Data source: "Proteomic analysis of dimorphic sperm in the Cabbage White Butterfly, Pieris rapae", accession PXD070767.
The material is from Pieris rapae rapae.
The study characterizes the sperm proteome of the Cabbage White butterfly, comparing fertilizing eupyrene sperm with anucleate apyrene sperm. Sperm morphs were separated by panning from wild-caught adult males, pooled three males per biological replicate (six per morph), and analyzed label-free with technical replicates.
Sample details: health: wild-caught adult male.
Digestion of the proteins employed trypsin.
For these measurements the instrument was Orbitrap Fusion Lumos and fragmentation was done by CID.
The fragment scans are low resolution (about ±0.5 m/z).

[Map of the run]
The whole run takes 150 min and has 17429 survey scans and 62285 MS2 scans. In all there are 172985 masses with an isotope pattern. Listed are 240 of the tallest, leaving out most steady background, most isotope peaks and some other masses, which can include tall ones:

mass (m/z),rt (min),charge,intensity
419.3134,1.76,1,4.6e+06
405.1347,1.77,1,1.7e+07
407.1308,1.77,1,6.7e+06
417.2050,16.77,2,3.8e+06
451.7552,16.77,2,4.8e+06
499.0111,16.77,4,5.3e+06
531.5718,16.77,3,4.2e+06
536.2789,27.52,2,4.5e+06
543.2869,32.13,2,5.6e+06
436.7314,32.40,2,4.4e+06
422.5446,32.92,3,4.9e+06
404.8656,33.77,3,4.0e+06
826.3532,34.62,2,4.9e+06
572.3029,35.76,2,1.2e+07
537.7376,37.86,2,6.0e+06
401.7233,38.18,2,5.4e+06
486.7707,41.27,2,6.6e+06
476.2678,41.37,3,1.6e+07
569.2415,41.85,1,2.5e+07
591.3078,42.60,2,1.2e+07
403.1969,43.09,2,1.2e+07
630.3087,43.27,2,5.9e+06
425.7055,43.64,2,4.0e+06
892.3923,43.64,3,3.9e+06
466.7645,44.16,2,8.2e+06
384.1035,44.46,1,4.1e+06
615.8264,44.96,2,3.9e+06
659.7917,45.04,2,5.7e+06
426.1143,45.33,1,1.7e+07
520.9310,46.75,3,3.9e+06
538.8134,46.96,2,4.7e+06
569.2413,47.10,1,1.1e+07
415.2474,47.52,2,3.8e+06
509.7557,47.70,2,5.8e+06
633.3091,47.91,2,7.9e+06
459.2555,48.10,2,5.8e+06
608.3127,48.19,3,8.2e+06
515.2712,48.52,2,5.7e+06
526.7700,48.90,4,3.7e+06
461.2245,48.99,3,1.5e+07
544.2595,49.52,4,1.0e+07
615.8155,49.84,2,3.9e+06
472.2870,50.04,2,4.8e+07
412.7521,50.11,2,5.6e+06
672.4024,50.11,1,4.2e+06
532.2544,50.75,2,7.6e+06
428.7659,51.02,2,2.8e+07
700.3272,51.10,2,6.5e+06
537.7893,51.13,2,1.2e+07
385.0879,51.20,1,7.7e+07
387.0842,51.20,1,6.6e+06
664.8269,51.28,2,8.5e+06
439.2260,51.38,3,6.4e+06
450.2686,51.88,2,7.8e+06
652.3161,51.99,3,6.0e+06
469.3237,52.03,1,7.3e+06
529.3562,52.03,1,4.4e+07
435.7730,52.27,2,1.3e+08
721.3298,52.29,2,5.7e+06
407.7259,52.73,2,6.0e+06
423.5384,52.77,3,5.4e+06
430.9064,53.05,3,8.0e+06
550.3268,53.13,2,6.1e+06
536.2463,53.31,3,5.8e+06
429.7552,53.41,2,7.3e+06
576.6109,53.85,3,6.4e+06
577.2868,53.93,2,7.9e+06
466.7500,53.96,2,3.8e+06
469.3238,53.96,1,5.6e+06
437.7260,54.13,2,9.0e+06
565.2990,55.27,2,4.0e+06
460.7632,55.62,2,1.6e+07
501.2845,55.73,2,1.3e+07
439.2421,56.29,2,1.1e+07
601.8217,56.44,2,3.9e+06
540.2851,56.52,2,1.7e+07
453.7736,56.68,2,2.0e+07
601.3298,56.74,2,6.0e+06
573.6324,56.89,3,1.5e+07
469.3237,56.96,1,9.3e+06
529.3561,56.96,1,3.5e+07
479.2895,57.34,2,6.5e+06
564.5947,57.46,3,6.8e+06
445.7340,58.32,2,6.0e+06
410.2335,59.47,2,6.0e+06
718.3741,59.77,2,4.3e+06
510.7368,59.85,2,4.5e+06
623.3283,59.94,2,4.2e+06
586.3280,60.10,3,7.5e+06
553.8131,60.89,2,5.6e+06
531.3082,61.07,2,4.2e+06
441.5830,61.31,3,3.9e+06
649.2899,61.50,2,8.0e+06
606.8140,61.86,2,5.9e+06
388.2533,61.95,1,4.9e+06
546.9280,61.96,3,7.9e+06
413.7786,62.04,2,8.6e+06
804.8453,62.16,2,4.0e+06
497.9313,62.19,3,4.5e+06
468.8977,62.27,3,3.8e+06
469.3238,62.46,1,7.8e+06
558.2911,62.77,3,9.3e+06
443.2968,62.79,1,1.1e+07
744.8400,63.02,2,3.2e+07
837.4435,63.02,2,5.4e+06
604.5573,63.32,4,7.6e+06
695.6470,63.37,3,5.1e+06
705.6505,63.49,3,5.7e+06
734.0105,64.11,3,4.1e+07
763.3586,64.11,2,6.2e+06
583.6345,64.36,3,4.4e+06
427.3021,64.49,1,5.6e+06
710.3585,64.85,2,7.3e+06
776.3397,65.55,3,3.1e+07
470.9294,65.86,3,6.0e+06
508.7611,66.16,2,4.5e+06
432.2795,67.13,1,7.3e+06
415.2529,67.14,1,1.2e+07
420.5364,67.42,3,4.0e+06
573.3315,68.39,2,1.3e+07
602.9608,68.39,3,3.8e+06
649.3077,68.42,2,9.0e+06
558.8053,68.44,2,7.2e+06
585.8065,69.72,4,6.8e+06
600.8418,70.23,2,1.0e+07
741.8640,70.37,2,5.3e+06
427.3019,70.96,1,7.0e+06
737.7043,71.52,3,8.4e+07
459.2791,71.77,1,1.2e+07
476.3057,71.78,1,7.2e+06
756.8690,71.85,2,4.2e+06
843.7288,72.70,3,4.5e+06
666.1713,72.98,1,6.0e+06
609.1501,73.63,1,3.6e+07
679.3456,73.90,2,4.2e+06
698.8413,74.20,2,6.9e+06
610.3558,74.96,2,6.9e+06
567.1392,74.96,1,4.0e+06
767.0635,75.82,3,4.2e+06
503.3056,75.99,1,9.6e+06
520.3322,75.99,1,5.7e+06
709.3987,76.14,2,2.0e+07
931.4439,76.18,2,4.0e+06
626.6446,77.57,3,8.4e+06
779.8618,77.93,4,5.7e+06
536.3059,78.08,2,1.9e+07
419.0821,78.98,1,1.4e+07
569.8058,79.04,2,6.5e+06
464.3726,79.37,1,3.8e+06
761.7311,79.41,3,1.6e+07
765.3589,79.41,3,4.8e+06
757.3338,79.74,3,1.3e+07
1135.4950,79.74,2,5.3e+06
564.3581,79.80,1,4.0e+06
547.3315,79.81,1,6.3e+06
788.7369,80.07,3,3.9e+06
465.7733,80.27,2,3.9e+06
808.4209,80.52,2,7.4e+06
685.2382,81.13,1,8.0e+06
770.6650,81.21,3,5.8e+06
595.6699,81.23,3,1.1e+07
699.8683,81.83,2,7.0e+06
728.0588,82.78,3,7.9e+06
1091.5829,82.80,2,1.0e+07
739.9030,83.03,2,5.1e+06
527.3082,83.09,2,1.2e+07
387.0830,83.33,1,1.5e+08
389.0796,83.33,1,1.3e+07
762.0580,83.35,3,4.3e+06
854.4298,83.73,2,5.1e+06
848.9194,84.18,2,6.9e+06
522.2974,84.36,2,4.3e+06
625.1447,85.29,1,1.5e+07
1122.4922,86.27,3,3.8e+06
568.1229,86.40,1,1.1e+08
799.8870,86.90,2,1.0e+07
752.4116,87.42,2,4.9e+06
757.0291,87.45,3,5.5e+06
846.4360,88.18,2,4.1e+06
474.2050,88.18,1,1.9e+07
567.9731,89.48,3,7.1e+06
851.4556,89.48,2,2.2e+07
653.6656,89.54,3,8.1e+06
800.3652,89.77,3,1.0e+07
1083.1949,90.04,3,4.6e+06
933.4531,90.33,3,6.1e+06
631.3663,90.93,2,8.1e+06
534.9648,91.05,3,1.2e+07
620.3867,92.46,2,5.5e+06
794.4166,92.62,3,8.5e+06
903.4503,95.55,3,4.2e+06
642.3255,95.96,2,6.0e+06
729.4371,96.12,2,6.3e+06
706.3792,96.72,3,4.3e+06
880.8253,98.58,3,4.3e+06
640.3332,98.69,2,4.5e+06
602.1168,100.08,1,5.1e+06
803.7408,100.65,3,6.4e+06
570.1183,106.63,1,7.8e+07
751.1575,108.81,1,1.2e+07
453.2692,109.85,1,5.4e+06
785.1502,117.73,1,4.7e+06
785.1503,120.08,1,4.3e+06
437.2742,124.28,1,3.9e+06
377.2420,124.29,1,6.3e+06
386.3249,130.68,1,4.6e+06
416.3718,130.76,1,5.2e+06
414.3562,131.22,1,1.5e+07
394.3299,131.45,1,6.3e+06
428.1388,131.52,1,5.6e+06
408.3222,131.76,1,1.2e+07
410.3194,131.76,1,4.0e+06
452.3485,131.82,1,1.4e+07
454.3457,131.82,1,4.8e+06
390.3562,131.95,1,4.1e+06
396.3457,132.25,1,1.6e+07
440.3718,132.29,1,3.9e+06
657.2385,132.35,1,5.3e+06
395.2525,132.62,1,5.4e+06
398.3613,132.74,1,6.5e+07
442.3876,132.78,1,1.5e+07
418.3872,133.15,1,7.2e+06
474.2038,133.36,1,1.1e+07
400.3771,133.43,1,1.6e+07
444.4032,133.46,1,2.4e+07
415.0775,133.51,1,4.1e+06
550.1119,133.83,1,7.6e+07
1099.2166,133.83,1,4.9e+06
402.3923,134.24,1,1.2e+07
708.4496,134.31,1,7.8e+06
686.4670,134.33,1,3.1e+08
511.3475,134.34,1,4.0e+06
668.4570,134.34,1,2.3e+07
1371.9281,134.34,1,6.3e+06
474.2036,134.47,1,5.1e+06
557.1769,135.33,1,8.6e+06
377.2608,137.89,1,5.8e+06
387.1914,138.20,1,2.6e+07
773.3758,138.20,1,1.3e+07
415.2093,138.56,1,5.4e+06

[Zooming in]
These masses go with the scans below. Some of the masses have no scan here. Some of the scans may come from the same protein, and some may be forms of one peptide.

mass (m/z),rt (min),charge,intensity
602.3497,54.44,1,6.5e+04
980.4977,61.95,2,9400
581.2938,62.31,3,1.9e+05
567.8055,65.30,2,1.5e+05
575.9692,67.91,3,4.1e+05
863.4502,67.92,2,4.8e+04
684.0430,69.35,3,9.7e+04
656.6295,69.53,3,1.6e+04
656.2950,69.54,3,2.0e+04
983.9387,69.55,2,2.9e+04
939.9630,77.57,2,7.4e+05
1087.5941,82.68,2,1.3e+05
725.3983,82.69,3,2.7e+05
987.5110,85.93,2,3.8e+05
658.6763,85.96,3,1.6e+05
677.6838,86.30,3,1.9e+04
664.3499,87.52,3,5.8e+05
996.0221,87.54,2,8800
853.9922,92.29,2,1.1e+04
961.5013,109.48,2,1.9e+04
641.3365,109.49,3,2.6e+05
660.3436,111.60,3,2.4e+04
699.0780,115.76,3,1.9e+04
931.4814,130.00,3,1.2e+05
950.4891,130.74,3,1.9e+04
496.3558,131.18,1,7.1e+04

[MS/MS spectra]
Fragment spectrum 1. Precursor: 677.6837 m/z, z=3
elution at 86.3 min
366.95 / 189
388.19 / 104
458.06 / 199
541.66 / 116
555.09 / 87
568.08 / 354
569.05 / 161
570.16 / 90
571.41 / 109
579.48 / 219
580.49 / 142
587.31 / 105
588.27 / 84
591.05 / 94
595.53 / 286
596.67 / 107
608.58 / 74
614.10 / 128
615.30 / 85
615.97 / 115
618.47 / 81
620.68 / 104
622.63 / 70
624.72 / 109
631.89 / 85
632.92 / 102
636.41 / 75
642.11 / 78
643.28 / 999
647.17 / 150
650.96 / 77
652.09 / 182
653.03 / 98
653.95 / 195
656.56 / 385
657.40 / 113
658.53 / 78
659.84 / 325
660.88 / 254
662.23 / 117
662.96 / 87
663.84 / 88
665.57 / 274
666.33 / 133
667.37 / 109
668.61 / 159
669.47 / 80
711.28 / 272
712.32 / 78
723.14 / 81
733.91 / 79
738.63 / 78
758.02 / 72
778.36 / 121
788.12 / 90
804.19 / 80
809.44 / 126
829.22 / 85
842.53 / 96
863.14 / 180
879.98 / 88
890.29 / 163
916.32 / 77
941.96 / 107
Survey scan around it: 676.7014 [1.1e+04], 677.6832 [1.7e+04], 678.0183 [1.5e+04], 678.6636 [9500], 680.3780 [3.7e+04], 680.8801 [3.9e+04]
Ranking:
1) (+57.02)-AIAELGVYPAVDPLDSTSR, 35%
Protein: ATP synthase subunit beta (PMACD_LOCUS273, A0A821L3U9, Pieris macdunnoughi), if the peptide is right
Explained peaks: y8 890.29, y11(2+) 579.48, b7 711.28, b11(2+) 571.41, b14(2+) 733.91, b7 iso1 712.32

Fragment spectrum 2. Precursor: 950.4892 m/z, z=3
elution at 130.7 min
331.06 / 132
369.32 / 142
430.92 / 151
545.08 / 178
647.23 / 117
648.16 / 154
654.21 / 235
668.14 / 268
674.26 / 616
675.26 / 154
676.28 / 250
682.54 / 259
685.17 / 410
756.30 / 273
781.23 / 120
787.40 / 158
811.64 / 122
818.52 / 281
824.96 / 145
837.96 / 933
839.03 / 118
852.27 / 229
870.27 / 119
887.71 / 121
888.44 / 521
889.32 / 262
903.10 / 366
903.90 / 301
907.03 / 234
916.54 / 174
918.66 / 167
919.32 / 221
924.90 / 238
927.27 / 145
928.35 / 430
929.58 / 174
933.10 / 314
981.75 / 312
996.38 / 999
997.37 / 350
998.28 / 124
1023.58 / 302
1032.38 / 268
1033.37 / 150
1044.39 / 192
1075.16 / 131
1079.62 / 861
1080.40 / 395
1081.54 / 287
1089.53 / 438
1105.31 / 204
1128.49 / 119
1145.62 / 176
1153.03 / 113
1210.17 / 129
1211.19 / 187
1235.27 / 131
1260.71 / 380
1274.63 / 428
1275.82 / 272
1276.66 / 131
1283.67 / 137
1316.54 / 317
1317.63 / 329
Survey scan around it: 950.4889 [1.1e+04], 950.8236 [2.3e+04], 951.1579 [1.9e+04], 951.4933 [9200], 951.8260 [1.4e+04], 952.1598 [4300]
Ranking:
1) (+57.02)-ILAGELDNIPEAAFYMVGTIEDVIAK, 30%
Protein: ATP synthase subunit beta (PMACD_LOCUS273, A0A821L3U9, Pieris macdunnoughi), if the peptide is right
Explained peaks: y3 331.06, y5 545.08, y6 674.26, y7 787.40, y8 888.44, y10 1044.39, y24(2+) 1283.67, b6 654.21, b9 996.38, b14(2+) 756.30, b15(2+) 837.96, b18(2+) 981.75, b21(2+) 1153.03, b24(2+) 1316.54, b20-18(2+) 1079.62, y6 iso1 675.26, y8 iso1 889.32, b9 iso1 997.37

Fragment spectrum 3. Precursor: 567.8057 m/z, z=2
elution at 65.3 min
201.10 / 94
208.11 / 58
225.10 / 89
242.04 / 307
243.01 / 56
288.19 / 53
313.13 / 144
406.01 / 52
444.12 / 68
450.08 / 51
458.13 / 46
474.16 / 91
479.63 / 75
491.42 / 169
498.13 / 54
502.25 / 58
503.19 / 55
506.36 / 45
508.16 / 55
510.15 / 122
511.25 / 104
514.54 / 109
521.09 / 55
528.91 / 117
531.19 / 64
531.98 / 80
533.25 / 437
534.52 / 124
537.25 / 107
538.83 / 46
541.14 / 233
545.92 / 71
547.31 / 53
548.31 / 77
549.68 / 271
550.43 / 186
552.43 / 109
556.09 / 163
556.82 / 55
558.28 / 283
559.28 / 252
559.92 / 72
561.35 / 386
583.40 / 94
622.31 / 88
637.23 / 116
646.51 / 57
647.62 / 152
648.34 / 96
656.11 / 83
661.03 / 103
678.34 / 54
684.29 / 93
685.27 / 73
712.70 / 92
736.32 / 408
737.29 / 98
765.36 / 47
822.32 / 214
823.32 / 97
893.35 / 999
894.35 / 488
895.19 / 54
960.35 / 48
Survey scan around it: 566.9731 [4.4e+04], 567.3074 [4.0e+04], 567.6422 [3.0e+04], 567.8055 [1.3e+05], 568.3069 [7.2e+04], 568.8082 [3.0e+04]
Ranking:
1) LQAGQYWLR, 99%
Protein: Uncharacterized protein (PIBRA_LOCUS14469, A0A9P0XL32, Pieris brassicae)
Explained peaks: y2 288.19, y3 474.16, y4 637.23, y5 765.36, y6 822.32, y7 893.35, b2 242.04, b3 313.13, b5 498.13, b8 960.35, b2-17 225.10, y6 iso1 823.32, y7 iso1 894.35

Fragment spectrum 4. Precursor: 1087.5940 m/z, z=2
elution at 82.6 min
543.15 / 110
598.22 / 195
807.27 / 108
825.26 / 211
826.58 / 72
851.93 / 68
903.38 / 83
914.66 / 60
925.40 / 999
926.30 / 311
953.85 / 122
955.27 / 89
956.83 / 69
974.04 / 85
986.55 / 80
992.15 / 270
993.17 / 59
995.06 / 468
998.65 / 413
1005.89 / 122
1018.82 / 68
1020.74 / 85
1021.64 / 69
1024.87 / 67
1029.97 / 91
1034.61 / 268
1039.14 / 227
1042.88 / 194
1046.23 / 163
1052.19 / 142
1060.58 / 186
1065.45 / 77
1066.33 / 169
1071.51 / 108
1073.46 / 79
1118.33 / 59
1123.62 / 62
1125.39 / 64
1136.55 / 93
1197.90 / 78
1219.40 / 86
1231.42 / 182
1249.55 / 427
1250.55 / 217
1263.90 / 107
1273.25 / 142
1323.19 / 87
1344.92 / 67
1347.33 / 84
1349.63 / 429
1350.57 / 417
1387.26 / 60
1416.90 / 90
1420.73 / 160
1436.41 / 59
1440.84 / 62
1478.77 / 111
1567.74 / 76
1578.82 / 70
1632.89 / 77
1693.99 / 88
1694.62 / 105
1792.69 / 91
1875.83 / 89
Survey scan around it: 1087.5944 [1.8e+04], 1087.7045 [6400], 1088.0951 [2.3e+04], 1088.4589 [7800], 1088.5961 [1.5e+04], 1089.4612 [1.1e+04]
Ranking:
1) GQPVVDTGAPITIPVGEPTLGR, 90%
Protein: ATP synthase subunit beta (PMACD_LOCUS273, A0A821L3U9, Pieris macdunnoughi)
Explained peaks: y5 543.15, y9 925.40, y13 1349.63, y14 1420.73, y16 1578.82, y17 1693.99, y20(2+) 995.06, b9 825.26, b12 1136.55, b13 1249.55, b9-18 807.27, b12-18 1118.33, y9 iso1 926.30, b13 iso1 1250.55, y13 iso1 1350.57

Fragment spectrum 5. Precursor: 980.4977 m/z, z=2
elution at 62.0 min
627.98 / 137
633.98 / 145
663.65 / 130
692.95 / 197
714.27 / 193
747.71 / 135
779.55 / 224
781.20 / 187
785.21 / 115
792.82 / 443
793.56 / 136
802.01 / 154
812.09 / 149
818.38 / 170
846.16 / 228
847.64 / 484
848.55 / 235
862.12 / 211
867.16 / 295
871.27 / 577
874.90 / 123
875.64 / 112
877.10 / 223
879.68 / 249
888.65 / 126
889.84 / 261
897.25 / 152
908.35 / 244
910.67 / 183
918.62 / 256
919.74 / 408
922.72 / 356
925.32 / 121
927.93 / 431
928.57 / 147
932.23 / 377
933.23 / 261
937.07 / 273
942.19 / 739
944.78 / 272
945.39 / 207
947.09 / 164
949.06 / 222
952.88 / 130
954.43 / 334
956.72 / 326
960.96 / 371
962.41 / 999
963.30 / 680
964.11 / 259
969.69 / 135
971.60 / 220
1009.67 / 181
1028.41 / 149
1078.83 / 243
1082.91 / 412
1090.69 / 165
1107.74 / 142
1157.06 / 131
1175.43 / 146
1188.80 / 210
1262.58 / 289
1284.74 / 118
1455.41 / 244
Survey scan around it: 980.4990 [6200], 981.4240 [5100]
Ranking:
1) C(+57.02)VAAVVVGGGSAGGEALQTTR, 90%
Protein: TATA-binding protein interacting (TIP20) domain-containing protein (PIBRA_LOCUS7603, A0A9P0XAP9, Pieris brassicae)
Explained peaks: y7 818.38, y8 875.64, y9 932.23, y11 1090.69, b12 1028.41, p-18(2+) 971.60, y9 iso1 933.23

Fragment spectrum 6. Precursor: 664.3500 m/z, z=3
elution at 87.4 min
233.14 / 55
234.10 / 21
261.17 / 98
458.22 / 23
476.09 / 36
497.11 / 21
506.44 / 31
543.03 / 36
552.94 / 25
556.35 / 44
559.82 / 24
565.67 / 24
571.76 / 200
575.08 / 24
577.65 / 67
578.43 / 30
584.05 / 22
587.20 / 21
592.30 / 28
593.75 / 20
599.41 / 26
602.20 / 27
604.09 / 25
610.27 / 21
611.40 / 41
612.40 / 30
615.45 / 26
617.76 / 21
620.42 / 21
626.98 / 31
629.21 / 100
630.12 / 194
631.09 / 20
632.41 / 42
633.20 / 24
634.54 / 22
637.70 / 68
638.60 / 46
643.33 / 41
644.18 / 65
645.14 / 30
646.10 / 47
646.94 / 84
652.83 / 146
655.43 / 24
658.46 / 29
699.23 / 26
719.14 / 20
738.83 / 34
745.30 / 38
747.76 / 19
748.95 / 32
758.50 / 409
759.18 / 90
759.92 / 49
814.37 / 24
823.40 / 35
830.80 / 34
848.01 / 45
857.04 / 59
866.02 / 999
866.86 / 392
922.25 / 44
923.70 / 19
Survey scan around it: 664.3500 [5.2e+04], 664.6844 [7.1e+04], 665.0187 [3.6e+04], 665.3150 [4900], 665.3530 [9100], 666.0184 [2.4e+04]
Ranking:
1) FLSQPFQVAEVFTGHVGK, 90%
Protein: ATP synthase subunit beta (PMACD_LOCUS273, A0A821L3U9, Pieris macdunnoughi)
Explained peaks: y5 497.11, y7 745.30, y14(2+) 758.50, y16(2+) 866.02, b2 261.17, b4 476.09

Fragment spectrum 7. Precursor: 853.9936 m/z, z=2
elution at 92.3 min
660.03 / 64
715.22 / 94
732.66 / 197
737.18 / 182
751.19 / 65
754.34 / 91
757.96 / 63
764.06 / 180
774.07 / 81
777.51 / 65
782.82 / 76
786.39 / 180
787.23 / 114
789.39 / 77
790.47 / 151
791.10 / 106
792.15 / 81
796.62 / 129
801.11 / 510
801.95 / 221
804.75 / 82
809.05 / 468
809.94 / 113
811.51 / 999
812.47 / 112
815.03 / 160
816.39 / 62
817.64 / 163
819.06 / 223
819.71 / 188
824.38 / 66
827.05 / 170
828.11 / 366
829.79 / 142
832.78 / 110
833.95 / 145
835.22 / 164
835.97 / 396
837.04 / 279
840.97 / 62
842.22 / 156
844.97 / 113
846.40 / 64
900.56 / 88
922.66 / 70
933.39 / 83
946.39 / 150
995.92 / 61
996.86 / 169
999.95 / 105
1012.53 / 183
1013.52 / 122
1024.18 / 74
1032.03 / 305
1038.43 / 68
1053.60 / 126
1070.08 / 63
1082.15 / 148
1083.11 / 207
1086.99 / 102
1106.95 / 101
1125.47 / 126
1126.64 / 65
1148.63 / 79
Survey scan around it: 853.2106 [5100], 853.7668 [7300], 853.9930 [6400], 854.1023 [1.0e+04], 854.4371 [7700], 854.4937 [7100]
Ranking:
1) ENPQLILINLAGNGIK, 65%
Protein: Uncharacterized protein (PMACD_LOCUS10125, A0A821UBE8, Pieris macdunnoughi), if the peptide is right
Explained peaks: y8 786.39, y10 1012.53, y14(2+) 732.66, b10 1148.63, b7-18 790.47, p-18(2+) 844.97, y8 iso1 787.23, y10 iso1 1013.52

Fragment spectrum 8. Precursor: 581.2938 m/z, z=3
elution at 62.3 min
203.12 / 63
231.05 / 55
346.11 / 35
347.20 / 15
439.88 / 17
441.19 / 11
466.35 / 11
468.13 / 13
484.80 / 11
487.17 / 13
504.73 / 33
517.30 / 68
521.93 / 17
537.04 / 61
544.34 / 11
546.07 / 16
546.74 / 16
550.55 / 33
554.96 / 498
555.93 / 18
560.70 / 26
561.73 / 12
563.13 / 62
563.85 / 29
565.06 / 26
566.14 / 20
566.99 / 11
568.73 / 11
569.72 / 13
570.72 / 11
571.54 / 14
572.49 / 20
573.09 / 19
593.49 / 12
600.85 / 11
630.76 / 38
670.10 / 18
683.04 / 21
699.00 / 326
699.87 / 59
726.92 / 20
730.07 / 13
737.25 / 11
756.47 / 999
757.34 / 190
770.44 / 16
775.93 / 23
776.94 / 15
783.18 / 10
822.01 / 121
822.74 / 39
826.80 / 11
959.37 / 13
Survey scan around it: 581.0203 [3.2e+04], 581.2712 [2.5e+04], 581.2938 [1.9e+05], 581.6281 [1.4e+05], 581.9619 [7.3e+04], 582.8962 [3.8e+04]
Ranking:
1) VMDPNIIGAEHYGVAR, 99%
Protein: ATP synthase subunit beta (PMACD_LOCUS273, A0A821L3U9, Pieris macdunnoughi)
Explained peaks: y10(2+) 537.04, y13(2+) 699.00, y14(2+) 756.47, y14(3+) 504.73, y15(2+) 822.01, b2 231.05, b3 346.11, a2 203.12

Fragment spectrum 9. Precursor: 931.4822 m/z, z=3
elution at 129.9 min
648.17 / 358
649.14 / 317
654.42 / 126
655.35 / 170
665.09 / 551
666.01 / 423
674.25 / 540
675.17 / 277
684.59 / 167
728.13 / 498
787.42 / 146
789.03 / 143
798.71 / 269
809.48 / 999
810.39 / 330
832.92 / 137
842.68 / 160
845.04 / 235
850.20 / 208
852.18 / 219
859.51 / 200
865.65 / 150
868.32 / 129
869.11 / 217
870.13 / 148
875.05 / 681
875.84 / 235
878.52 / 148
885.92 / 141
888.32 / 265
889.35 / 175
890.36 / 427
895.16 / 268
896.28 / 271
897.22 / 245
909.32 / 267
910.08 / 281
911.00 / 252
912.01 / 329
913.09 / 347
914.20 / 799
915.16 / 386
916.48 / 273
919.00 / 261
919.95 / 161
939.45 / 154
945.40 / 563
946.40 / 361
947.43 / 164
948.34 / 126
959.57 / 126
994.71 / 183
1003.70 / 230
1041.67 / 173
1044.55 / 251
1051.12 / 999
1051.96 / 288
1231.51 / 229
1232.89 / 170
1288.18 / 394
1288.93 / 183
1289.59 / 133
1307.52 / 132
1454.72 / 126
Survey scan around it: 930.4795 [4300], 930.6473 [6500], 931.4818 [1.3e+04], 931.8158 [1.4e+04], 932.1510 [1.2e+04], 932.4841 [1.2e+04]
Ranking:
1) ILAGELDNIPEAAFYMVGTIEDVIAK, 90%
Protein: ATP synthase subunit beta (PMACD_LOCUS273, A0A821L3U9, Pieris macdunnoughi)
Explained peaks: y6 674.25, y7 787.42, y8 888.32, y9 945.40, y10 1044.55, b9 939.45, b13 1307.52, b13(2+) 654.42, b14 1454.72, b14(2+) 728.13, b15(2+) 809.48, b16(2+) 875.05, b19(2+) 1003.70, b24(2+) 1288.18, b19-18(2+) 994.71, b20-18(2+) 1051.12, y6 iso1 675.17, y8 iso1 889.35, y9 iso1 946.40

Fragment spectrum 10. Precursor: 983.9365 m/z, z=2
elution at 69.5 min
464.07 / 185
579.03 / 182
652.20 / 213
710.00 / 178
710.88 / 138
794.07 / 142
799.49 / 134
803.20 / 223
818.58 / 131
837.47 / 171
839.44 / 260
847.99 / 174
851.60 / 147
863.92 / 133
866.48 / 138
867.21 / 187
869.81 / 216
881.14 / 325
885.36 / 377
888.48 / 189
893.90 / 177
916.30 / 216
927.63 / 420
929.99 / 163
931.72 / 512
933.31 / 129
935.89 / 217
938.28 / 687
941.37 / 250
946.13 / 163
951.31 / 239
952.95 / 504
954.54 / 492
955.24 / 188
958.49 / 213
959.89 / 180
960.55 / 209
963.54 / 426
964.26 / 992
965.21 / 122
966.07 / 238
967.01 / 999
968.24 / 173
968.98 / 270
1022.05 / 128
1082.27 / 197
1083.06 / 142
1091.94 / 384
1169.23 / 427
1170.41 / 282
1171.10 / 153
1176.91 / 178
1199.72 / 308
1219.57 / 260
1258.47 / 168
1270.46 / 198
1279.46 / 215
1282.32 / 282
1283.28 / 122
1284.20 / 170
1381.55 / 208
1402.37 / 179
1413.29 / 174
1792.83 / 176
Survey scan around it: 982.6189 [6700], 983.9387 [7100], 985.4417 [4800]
Ranking:
1) IVTELELSDQEMDC(+57.02)ER, 99%
Protein: a variant or close relative of Uncharacterized protein (PIBRA_LOCUS14469, A0A9P0XL32, Pieris brassicae)
Explained peaks: y3 464.07, y4 579.03, y5 710.00, y8 1082.27, y9 1169.23, y10 1282.32, y15(2+) 927.63, b8 885.36, y9 iso1 1170.41, y10 iso1 1283.28

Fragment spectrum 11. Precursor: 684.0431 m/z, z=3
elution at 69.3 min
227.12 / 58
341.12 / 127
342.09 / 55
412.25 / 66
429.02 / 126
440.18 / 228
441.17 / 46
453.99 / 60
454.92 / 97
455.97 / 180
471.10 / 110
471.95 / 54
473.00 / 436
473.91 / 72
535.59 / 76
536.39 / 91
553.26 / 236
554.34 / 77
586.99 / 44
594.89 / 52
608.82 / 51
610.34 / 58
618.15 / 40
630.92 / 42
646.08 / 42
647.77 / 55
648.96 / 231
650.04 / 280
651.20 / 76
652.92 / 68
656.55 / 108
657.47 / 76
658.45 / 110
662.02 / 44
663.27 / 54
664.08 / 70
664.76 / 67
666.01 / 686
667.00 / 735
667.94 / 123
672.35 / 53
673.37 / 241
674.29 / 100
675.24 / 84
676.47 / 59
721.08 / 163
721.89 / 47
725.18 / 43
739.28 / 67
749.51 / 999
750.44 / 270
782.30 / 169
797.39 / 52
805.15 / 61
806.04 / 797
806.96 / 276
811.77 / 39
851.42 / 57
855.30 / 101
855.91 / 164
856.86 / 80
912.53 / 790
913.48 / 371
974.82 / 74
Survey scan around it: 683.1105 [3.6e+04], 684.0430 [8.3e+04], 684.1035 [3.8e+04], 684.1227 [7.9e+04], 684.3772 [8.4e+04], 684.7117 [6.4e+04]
Ranking:
1) IINVIGEPIDERGPIATDK, 90%
Protein: ATP synthase subunit beta (PMACD_LOCUS273, A0A821L3U9, Pieris macdunnoughi)
Explained peaks: y12(2+) 656.55, y13(2+) 721.08, y14(2+) 749.51, y15(2+) 806.04, y16(2+) 855.91, y17(2+) 912.53, b2 227.12, b3 341.12, b4 440.18, b5 553.26, b6 610.34, b7 739.28, b5-17 536.39, b4 iso1 441.17, b5 iso1 554.34

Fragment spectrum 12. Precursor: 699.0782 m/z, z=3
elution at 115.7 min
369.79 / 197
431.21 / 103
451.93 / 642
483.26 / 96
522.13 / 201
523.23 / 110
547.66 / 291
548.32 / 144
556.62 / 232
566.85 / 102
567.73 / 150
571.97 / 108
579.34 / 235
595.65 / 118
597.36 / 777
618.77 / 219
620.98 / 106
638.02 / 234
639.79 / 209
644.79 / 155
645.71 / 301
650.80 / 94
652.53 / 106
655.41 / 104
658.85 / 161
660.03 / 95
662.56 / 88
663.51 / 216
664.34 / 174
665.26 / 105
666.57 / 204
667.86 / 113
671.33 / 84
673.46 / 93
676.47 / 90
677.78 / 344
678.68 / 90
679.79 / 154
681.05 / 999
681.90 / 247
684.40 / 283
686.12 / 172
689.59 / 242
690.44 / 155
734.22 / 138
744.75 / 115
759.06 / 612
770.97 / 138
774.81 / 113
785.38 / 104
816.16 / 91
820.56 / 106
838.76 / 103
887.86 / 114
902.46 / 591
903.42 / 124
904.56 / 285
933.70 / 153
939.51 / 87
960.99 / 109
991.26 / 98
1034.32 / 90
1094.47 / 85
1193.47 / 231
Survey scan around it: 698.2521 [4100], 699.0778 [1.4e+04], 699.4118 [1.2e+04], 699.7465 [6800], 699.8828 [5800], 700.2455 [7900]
Ranking:
1) IDLRPILSDAVPILGSFLR, 99%
Protein: TATA-binding protein interacting (TIP20) domain-containing protein (PIBRA_LOCUS7603, A0A9P0XAP9, Pieris brassicae)
Explained peaks: y4 522.13, y5 579.34, y8 902.46, y8(2+) 451.93, y12(2+) 638.02, b10 1094.47, b10(2+) 547.66, b11 1193.47, b11(2+) 597.36, b12(2+) 645.71, b14(2+) 759.06, b17(2+) 904.56, b18(2+) 960.99, y8 iso1 903.42

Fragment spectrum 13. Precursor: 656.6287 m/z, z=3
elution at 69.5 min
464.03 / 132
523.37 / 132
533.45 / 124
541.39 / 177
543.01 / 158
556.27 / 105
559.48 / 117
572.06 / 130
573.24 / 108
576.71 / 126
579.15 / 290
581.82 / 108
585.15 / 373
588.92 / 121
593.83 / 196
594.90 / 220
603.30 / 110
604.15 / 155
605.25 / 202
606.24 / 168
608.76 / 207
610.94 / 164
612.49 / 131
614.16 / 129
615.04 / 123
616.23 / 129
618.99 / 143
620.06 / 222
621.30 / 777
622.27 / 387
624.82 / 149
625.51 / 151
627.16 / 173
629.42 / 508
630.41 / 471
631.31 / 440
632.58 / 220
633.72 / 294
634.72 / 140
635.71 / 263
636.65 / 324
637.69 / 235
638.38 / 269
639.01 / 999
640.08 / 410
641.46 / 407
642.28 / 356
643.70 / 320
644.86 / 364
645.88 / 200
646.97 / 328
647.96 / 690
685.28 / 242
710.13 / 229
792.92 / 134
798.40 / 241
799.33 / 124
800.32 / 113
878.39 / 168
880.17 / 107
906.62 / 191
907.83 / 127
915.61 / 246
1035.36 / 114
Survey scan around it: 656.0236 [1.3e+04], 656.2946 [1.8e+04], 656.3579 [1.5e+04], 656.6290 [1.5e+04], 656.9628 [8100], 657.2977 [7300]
Ranking:
1) IVTELELSDQEMDC(+57.02)ER selected as M+1, 70%
Protein: a variant or close relative of Uncharacterized protein (PIBRA_LOCUS14469, A0A9P0XL32, Pieris brassicae), if the peptide is right
Explained peaks: y3 464.03, y4 579.15, y5 710.13, y9(2+) 585.15, y10(2+) 641.46, b5 556.27, b6 685.28, b7 798.40, b11(2+) 629.42, b7 iso1 799.33

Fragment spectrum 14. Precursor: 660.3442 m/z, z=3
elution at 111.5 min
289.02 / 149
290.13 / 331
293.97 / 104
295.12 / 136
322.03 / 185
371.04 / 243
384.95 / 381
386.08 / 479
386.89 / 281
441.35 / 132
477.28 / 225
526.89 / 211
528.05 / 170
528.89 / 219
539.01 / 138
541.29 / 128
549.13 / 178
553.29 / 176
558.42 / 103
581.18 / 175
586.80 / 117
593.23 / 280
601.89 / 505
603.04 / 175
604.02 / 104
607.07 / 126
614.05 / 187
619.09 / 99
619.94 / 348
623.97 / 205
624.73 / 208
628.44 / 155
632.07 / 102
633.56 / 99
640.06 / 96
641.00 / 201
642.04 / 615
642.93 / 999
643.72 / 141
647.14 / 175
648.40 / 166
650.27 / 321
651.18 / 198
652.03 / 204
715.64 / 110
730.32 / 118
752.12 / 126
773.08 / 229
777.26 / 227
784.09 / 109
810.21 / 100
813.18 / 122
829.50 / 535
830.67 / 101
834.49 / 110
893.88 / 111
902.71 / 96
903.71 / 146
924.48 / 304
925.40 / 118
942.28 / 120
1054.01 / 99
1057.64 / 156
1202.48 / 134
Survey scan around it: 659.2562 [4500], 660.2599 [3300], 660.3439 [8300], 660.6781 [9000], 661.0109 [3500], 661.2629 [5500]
Ranking:
1) (+57.02)-DKEGQDVLLFIDNIFR, 70%
Protein: ATP synthase subunit beta (PMACD_LOCUS273, A0A821L3U9, Pieris macdunnoughi), if the peptide is right
Explained peaks: y2 322.03, y4 549.13, y6 777.26, y7 924.48, b6 730.32, b8 942.28, b10 1202.48, b10(2+) 601.89, b13(2+) 773.08, b14(2+) 829.50, y7 iso1 925.40

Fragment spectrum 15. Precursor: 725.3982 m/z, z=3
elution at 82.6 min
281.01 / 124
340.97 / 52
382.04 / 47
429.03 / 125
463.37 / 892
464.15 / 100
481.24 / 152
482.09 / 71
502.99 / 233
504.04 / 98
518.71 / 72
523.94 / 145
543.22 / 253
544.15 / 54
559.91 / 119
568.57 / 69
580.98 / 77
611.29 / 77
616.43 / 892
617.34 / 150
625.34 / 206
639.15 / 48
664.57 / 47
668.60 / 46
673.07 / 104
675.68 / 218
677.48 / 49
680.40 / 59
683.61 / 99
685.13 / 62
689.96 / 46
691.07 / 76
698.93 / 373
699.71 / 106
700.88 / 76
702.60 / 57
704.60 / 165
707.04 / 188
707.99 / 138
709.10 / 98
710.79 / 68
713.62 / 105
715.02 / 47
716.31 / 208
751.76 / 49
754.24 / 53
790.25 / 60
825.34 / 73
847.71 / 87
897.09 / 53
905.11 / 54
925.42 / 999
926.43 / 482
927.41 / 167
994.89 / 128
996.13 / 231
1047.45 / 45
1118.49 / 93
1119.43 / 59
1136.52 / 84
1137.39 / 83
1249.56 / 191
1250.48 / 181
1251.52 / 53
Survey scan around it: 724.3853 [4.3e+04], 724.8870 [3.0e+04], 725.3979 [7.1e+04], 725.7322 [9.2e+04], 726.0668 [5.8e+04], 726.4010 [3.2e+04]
The same neutral mass as scan 4, at another charge and at about the same time. Recurring here: that scan's b9, b12, b13, y5, y9 and y20(2+).
Ranking:
1) GQPVVDTGAPITIPVGEPTLGR, 90%
Protein: ATP synthase subunit beta (PMACD_LOCUS273, A0A821L3U9, Pieris macdunnoughi)
Explained peaks: y5 543.22, y9 925.42, y9(2+) 463.37, y13(2+) 675.68, y14(2+) 710.79, y17(2+) 847.71, y18(2+) 897.09, y20(2+) 994.89, b4 382.04, b5 481.24, b8 754.24, b9 825.34, b12 1136.52, b13 1249.56, b13(2+) 625.34, b16(2+) 751.76, b12-18 1118.49, b12-18(2+) 559.91, b13-18(2+) 616.43, y5 iso1 544.15, y9 iso1 926.43, b12-18 iso1 1119.43, b13 iso1 1250.48

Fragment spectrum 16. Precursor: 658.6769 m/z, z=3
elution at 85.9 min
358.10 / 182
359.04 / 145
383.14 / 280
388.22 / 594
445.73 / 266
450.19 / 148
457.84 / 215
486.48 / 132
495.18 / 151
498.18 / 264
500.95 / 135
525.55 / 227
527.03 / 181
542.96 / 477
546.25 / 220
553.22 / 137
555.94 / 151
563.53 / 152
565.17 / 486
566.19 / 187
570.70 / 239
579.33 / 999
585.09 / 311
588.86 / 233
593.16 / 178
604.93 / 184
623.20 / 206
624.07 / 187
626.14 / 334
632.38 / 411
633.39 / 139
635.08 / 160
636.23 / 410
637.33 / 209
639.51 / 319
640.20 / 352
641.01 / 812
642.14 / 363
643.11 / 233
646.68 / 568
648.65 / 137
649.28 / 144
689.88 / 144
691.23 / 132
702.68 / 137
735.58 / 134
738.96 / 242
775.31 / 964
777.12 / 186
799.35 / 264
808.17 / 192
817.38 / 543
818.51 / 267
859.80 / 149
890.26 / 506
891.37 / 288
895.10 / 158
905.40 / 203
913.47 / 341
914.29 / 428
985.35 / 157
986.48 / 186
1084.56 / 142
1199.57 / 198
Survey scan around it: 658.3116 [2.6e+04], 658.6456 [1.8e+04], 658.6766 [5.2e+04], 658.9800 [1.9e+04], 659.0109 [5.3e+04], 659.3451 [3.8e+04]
Ranking:
1) AIAELGVYPAVDPLDSTSR, 99%
Protein: ATP synthase subunit beta (PMACD_LOCUS273, A0A821L3U9, Pieris macdunnoughi)
Explained peaks: y4 450.19, y5 565.17, y7 775.31, y7(2+) 388.22, y8 890.26, y8(2+) 445.73, y9(2+) 495.18, y11(2+) 579.33, y14(2+) 738.96, y16(2+) 859.80, b5 498.18, b8 817.38, b9 914.29, b9(2+) 457.84, b11 1084.56, b11(2+) 542.96, b12 1199.57, b13(2+) 649.28, b8-18 799.35, y5 iso1 566.19, b8 iso1 818.51, y8 iso1 891.37

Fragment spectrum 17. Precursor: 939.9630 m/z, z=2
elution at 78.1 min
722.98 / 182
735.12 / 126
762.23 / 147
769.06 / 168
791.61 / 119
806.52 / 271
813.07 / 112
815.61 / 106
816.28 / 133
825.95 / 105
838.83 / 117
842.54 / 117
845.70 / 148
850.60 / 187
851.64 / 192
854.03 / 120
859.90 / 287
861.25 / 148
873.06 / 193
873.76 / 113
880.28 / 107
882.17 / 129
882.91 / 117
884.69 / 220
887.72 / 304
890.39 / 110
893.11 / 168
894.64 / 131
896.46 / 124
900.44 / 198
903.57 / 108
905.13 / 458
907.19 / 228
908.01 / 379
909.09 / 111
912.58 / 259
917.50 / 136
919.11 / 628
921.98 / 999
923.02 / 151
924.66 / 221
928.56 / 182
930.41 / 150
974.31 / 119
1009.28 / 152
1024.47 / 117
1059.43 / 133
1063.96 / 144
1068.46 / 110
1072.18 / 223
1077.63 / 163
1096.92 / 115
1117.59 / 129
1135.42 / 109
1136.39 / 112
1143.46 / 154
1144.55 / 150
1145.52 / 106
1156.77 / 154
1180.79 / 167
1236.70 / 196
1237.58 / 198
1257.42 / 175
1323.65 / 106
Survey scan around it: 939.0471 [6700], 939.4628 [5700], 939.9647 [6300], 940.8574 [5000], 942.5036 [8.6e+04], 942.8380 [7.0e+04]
Ranking: no confident match

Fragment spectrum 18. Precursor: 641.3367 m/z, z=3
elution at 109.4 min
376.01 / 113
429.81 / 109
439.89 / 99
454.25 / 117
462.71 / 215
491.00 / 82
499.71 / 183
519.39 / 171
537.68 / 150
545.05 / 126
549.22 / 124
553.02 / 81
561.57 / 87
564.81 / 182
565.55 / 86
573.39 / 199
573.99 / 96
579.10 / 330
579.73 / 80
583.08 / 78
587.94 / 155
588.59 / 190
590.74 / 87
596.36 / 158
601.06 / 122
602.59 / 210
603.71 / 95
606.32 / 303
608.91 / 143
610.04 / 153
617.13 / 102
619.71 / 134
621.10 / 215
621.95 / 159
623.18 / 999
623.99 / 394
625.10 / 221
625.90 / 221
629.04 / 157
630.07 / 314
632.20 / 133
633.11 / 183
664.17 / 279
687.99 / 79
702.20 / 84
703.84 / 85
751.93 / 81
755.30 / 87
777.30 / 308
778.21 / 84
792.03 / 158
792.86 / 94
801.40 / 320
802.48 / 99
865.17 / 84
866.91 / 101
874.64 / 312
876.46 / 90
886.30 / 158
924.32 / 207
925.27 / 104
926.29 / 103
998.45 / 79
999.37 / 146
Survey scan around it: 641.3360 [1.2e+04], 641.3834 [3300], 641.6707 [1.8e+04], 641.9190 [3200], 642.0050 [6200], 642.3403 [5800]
Ranking:
1) DKEGQDVLLFIDNIFR, 99%
Protein: ATP synthase subunit beta (PMACD_LOCUS273, A0A821L3U9, Pieris macdunnoughi)
Explained peaks: y4 549.22, y5 664.17, y6 777.30, y7 924.32, y8(2+) 519.39, b9 998.45, b9(2+) 499.71, b10(2+) 573.39, b11(2+) 630.07, b14(2+) 801.40, b15(2+) 874.64, y6 iso1 778.21, y7 iso1 925.27

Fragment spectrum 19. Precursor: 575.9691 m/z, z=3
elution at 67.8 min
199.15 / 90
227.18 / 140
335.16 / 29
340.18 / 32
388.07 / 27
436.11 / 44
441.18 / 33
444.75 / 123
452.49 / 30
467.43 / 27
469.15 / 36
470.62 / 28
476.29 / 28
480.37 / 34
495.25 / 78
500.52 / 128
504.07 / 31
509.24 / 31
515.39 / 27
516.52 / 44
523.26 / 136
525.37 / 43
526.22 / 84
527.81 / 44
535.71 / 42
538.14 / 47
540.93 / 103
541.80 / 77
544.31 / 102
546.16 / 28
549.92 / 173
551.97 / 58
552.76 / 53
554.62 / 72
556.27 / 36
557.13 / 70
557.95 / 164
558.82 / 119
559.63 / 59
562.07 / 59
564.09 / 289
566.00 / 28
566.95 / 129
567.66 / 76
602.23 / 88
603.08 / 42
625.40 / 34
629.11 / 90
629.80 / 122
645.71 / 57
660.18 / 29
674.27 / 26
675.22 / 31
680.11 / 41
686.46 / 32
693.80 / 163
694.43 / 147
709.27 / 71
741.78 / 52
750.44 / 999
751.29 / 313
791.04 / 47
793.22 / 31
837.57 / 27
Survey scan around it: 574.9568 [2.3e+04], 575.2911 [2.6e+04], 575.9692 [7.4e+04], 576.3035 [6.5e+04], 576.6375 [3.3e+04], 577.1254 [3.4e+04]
Ranking:
1) LILEVAQHLGESTC(+57.02)R, 99%
Protein: ATP synthase subunit beta (PMACD_LOCUS273, A0A821L3U9, Pieris macdunnoughi)
Explained peaks: y2 335.16, y3 436.11, y4 523.26, y6 709.27, y8(2+) 480.37, y9(2+) 544.31, y11(2+) 629.80, y12(2+) 693.80, y13(2+) 750.44, b2 227.18, b3 340.18, b11(2+) 602.23, a2 199.15

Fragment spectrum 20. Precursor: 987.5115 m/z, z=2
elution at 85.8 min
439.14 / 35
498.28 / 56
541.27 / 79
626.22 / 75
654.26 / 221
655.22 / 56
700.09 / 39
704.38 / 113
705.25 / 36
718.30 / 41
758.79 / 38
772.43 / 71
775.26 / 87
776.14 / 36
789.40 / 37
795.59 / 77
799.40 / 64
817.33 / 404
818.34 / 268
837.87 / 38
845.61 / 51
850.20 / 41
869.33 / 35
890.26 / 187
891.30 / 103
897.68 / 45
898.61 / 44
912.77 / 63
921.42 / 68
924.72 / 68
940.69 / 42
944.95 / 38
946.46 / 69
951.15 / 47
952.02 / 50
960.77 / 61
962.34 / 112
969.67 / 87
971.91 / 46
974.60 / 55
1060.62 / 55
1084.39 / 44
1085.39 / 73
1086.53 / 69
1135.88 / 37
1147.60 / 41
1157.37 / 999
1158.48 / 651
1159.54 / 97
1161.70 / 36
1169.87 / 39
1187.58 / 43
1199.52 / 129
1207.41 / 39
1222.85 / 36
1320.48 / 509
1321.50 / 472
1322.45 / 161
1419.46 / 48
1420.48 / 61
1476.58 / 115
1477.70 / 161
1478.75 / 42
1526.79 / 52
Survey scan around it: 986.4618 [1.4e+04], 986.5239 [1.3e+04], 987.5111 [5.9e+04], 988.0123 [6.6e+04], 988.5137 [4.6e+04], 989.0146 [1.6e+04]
The same neutral mass as scan 16, in a different charge state and at about the same time. Shared peaks include scan 16's b5, b8, b11, b12, y7 and y8.
Ranking:
1) AIAELGVYPAVDPLDSTSR, 99%
Protein: ATP synthase subunit beta (PMACD_LOCUS273, A0A821L3U9, Pieris macdunnoughi)
Explained peaks: y7 775.26, y8 890.26, y11 1157.37, y12 1320.48, y14 1476.58, y18(2+) 952.02, b5 498.28, b7 654.26, b8 817.33, b11 1084.39, b12 1199.52, b8-18 799.40, a7 626.22, a8 789.40, b7 iso1 655.22, y7 iso1 776.14, b8 iso1 818.34, y8 iso1 891.30, y11 iso1 1158.48, y12 iso1 1321.50

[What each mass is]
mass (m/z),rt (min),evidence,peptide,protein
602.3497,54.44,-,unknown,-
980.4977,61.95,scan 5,C(+57.02)VAAVVVGGGSAGGEALQTTR,TATA-binding protein interacting (TIP20) domain-containing protein (A0A9P0XAP9)
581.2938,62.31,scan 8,VMDPNIIGAEHYGVAR,ATP synthase subunit beta (A0A821L3U9)
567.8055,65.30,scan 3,LQAGQYWLR,Uncharacterized protein (A0A9P0XL32)
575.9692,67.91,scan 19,LILEVAQHLGESTC(+57.02)R,ATP synthase subunit beta (A0A821L3U9)
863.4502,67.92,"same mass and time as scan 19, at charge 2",LILEVAQHLGESTC(+57.02)R,ATP synthase subunit beta (A0A821L3U9)
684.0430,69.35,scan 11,IINVIGEPIDERGPIATDK,ATP synthase subunit beta (A0A821L3U9)
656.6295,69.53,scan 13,IVTELELSDQEMDC(+57.02)ER selected as M+1 (uncertain),"a variant or close relative of Uncharacterized protein (A0A9P0XL32), if the peptide is right"
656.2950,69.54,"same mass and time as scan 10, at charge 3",IVTELELSDQEMDC(+57.02)ER,a variant or close relative of Uncharacterized protein (A0A9P0XL32)
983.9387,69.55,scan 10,IVTELELSDQEMDC(+57.02)ER,a variant or close relative of Uncharacterized protein (A0A9P0XL32)
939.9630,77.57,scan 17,unknown,-
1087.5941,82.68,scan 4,GQPVVDTGAPITIPVGEPTLGR,ATP synthase subunit beta (A0A821L3U9)
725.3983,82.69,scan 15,GQPVVDTGAPITIPVGEPTLGR,ATP synthase subunit beta (A0A821L3U9)
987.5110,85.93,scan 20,AIAELGVYPAVDPLDSTSR,ATP synthase subunit beta (A0A821L3U9)
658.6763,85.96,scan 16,AIAELGVYPAVDPLDSTSR,ATP synthase subunit beta (A0A821L3U9)
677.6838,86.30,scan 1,(+57.02)-AIAELGVYPAVDPLDSTSR (only a guess),"ATP synthase subunit beta (A0A821L3U9), if the peptide is right"
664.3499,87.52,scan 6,FLSQPFQVAEVFTGHVGK,ATP synthase subunit beta (A0A821L3U9)
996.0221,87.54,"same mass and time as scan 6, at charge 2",FLSQPFQVAEVFTGHVGK,ATP synthase subunit beta (A0A821L3U9)
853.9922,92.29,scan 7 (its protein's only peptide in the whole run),ENPQLILINLAGNGIK (uncertain),"Uncharacterized protein (A0A821UBE8), if the peptide is right (rests on one peptide)"
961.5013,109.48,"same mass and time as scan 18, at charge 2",DKEGQDVLLFIDNIFR,ATP synthase subunit beta (A0A821L3U9)
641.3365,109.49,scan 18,DKEGQDVLLFIDNIFR,ATP synthase subunit beta (A0A821L3U9)
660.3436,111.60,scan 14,(+57.02)-DKEGQDVLLFIDNIFR (uncertain),"ATP synthase subunit beta (A0A821L3U9), if the peptide is right"
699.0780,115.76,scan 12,IDLRPILSDAVPILGSFLR,TATA-binding protein interacting (TIP20) domain-containing protein (A0A9P0XAP9)
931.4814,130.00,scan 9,ILAGELDNIPEAAFYMVGTIEDVIAK,ATP synthase subunit beta (A0A821L3U9)
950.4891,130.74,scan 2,(+57.02)-ILAGELDNIPEAAFYMVGTIEDVIAK (only a guess),"ATP synthase subunit beta (A0A821L3U9), if the peptide is right"
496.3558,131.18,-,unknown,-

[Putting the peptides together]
- Scans 3 and 10: 2 peptides of Uncharacterized protein (PIBRA_LOCUS14469, A0A9P0XL32, Pieris brassicae) or of its close relatives. Scan 13 may belong here too.
- Scans 4, 6, 8, 9, 11, 15, 16, 18, 19 and 20: 8 peptides of ATP synthase subunit beta (PMACD_LOCUS273, A0A821L3U9, Pieris macdunnoughi). These scans cover residues 146-160, 173-213, 346-361, 439-473, 514-531 and 545-570 of its 577 residues. Scans 1, 2 and 14 may belong here too.
- Scans 5 and 12: 2 peptides of TATA-binding protein interacting (TIP20) domain-containing protein (PIBRA_LOCUS7603, A0A9P0XAP9, Pieris brassicae). These scans cover residues 623-641 and 785-805 of its 1220 residues.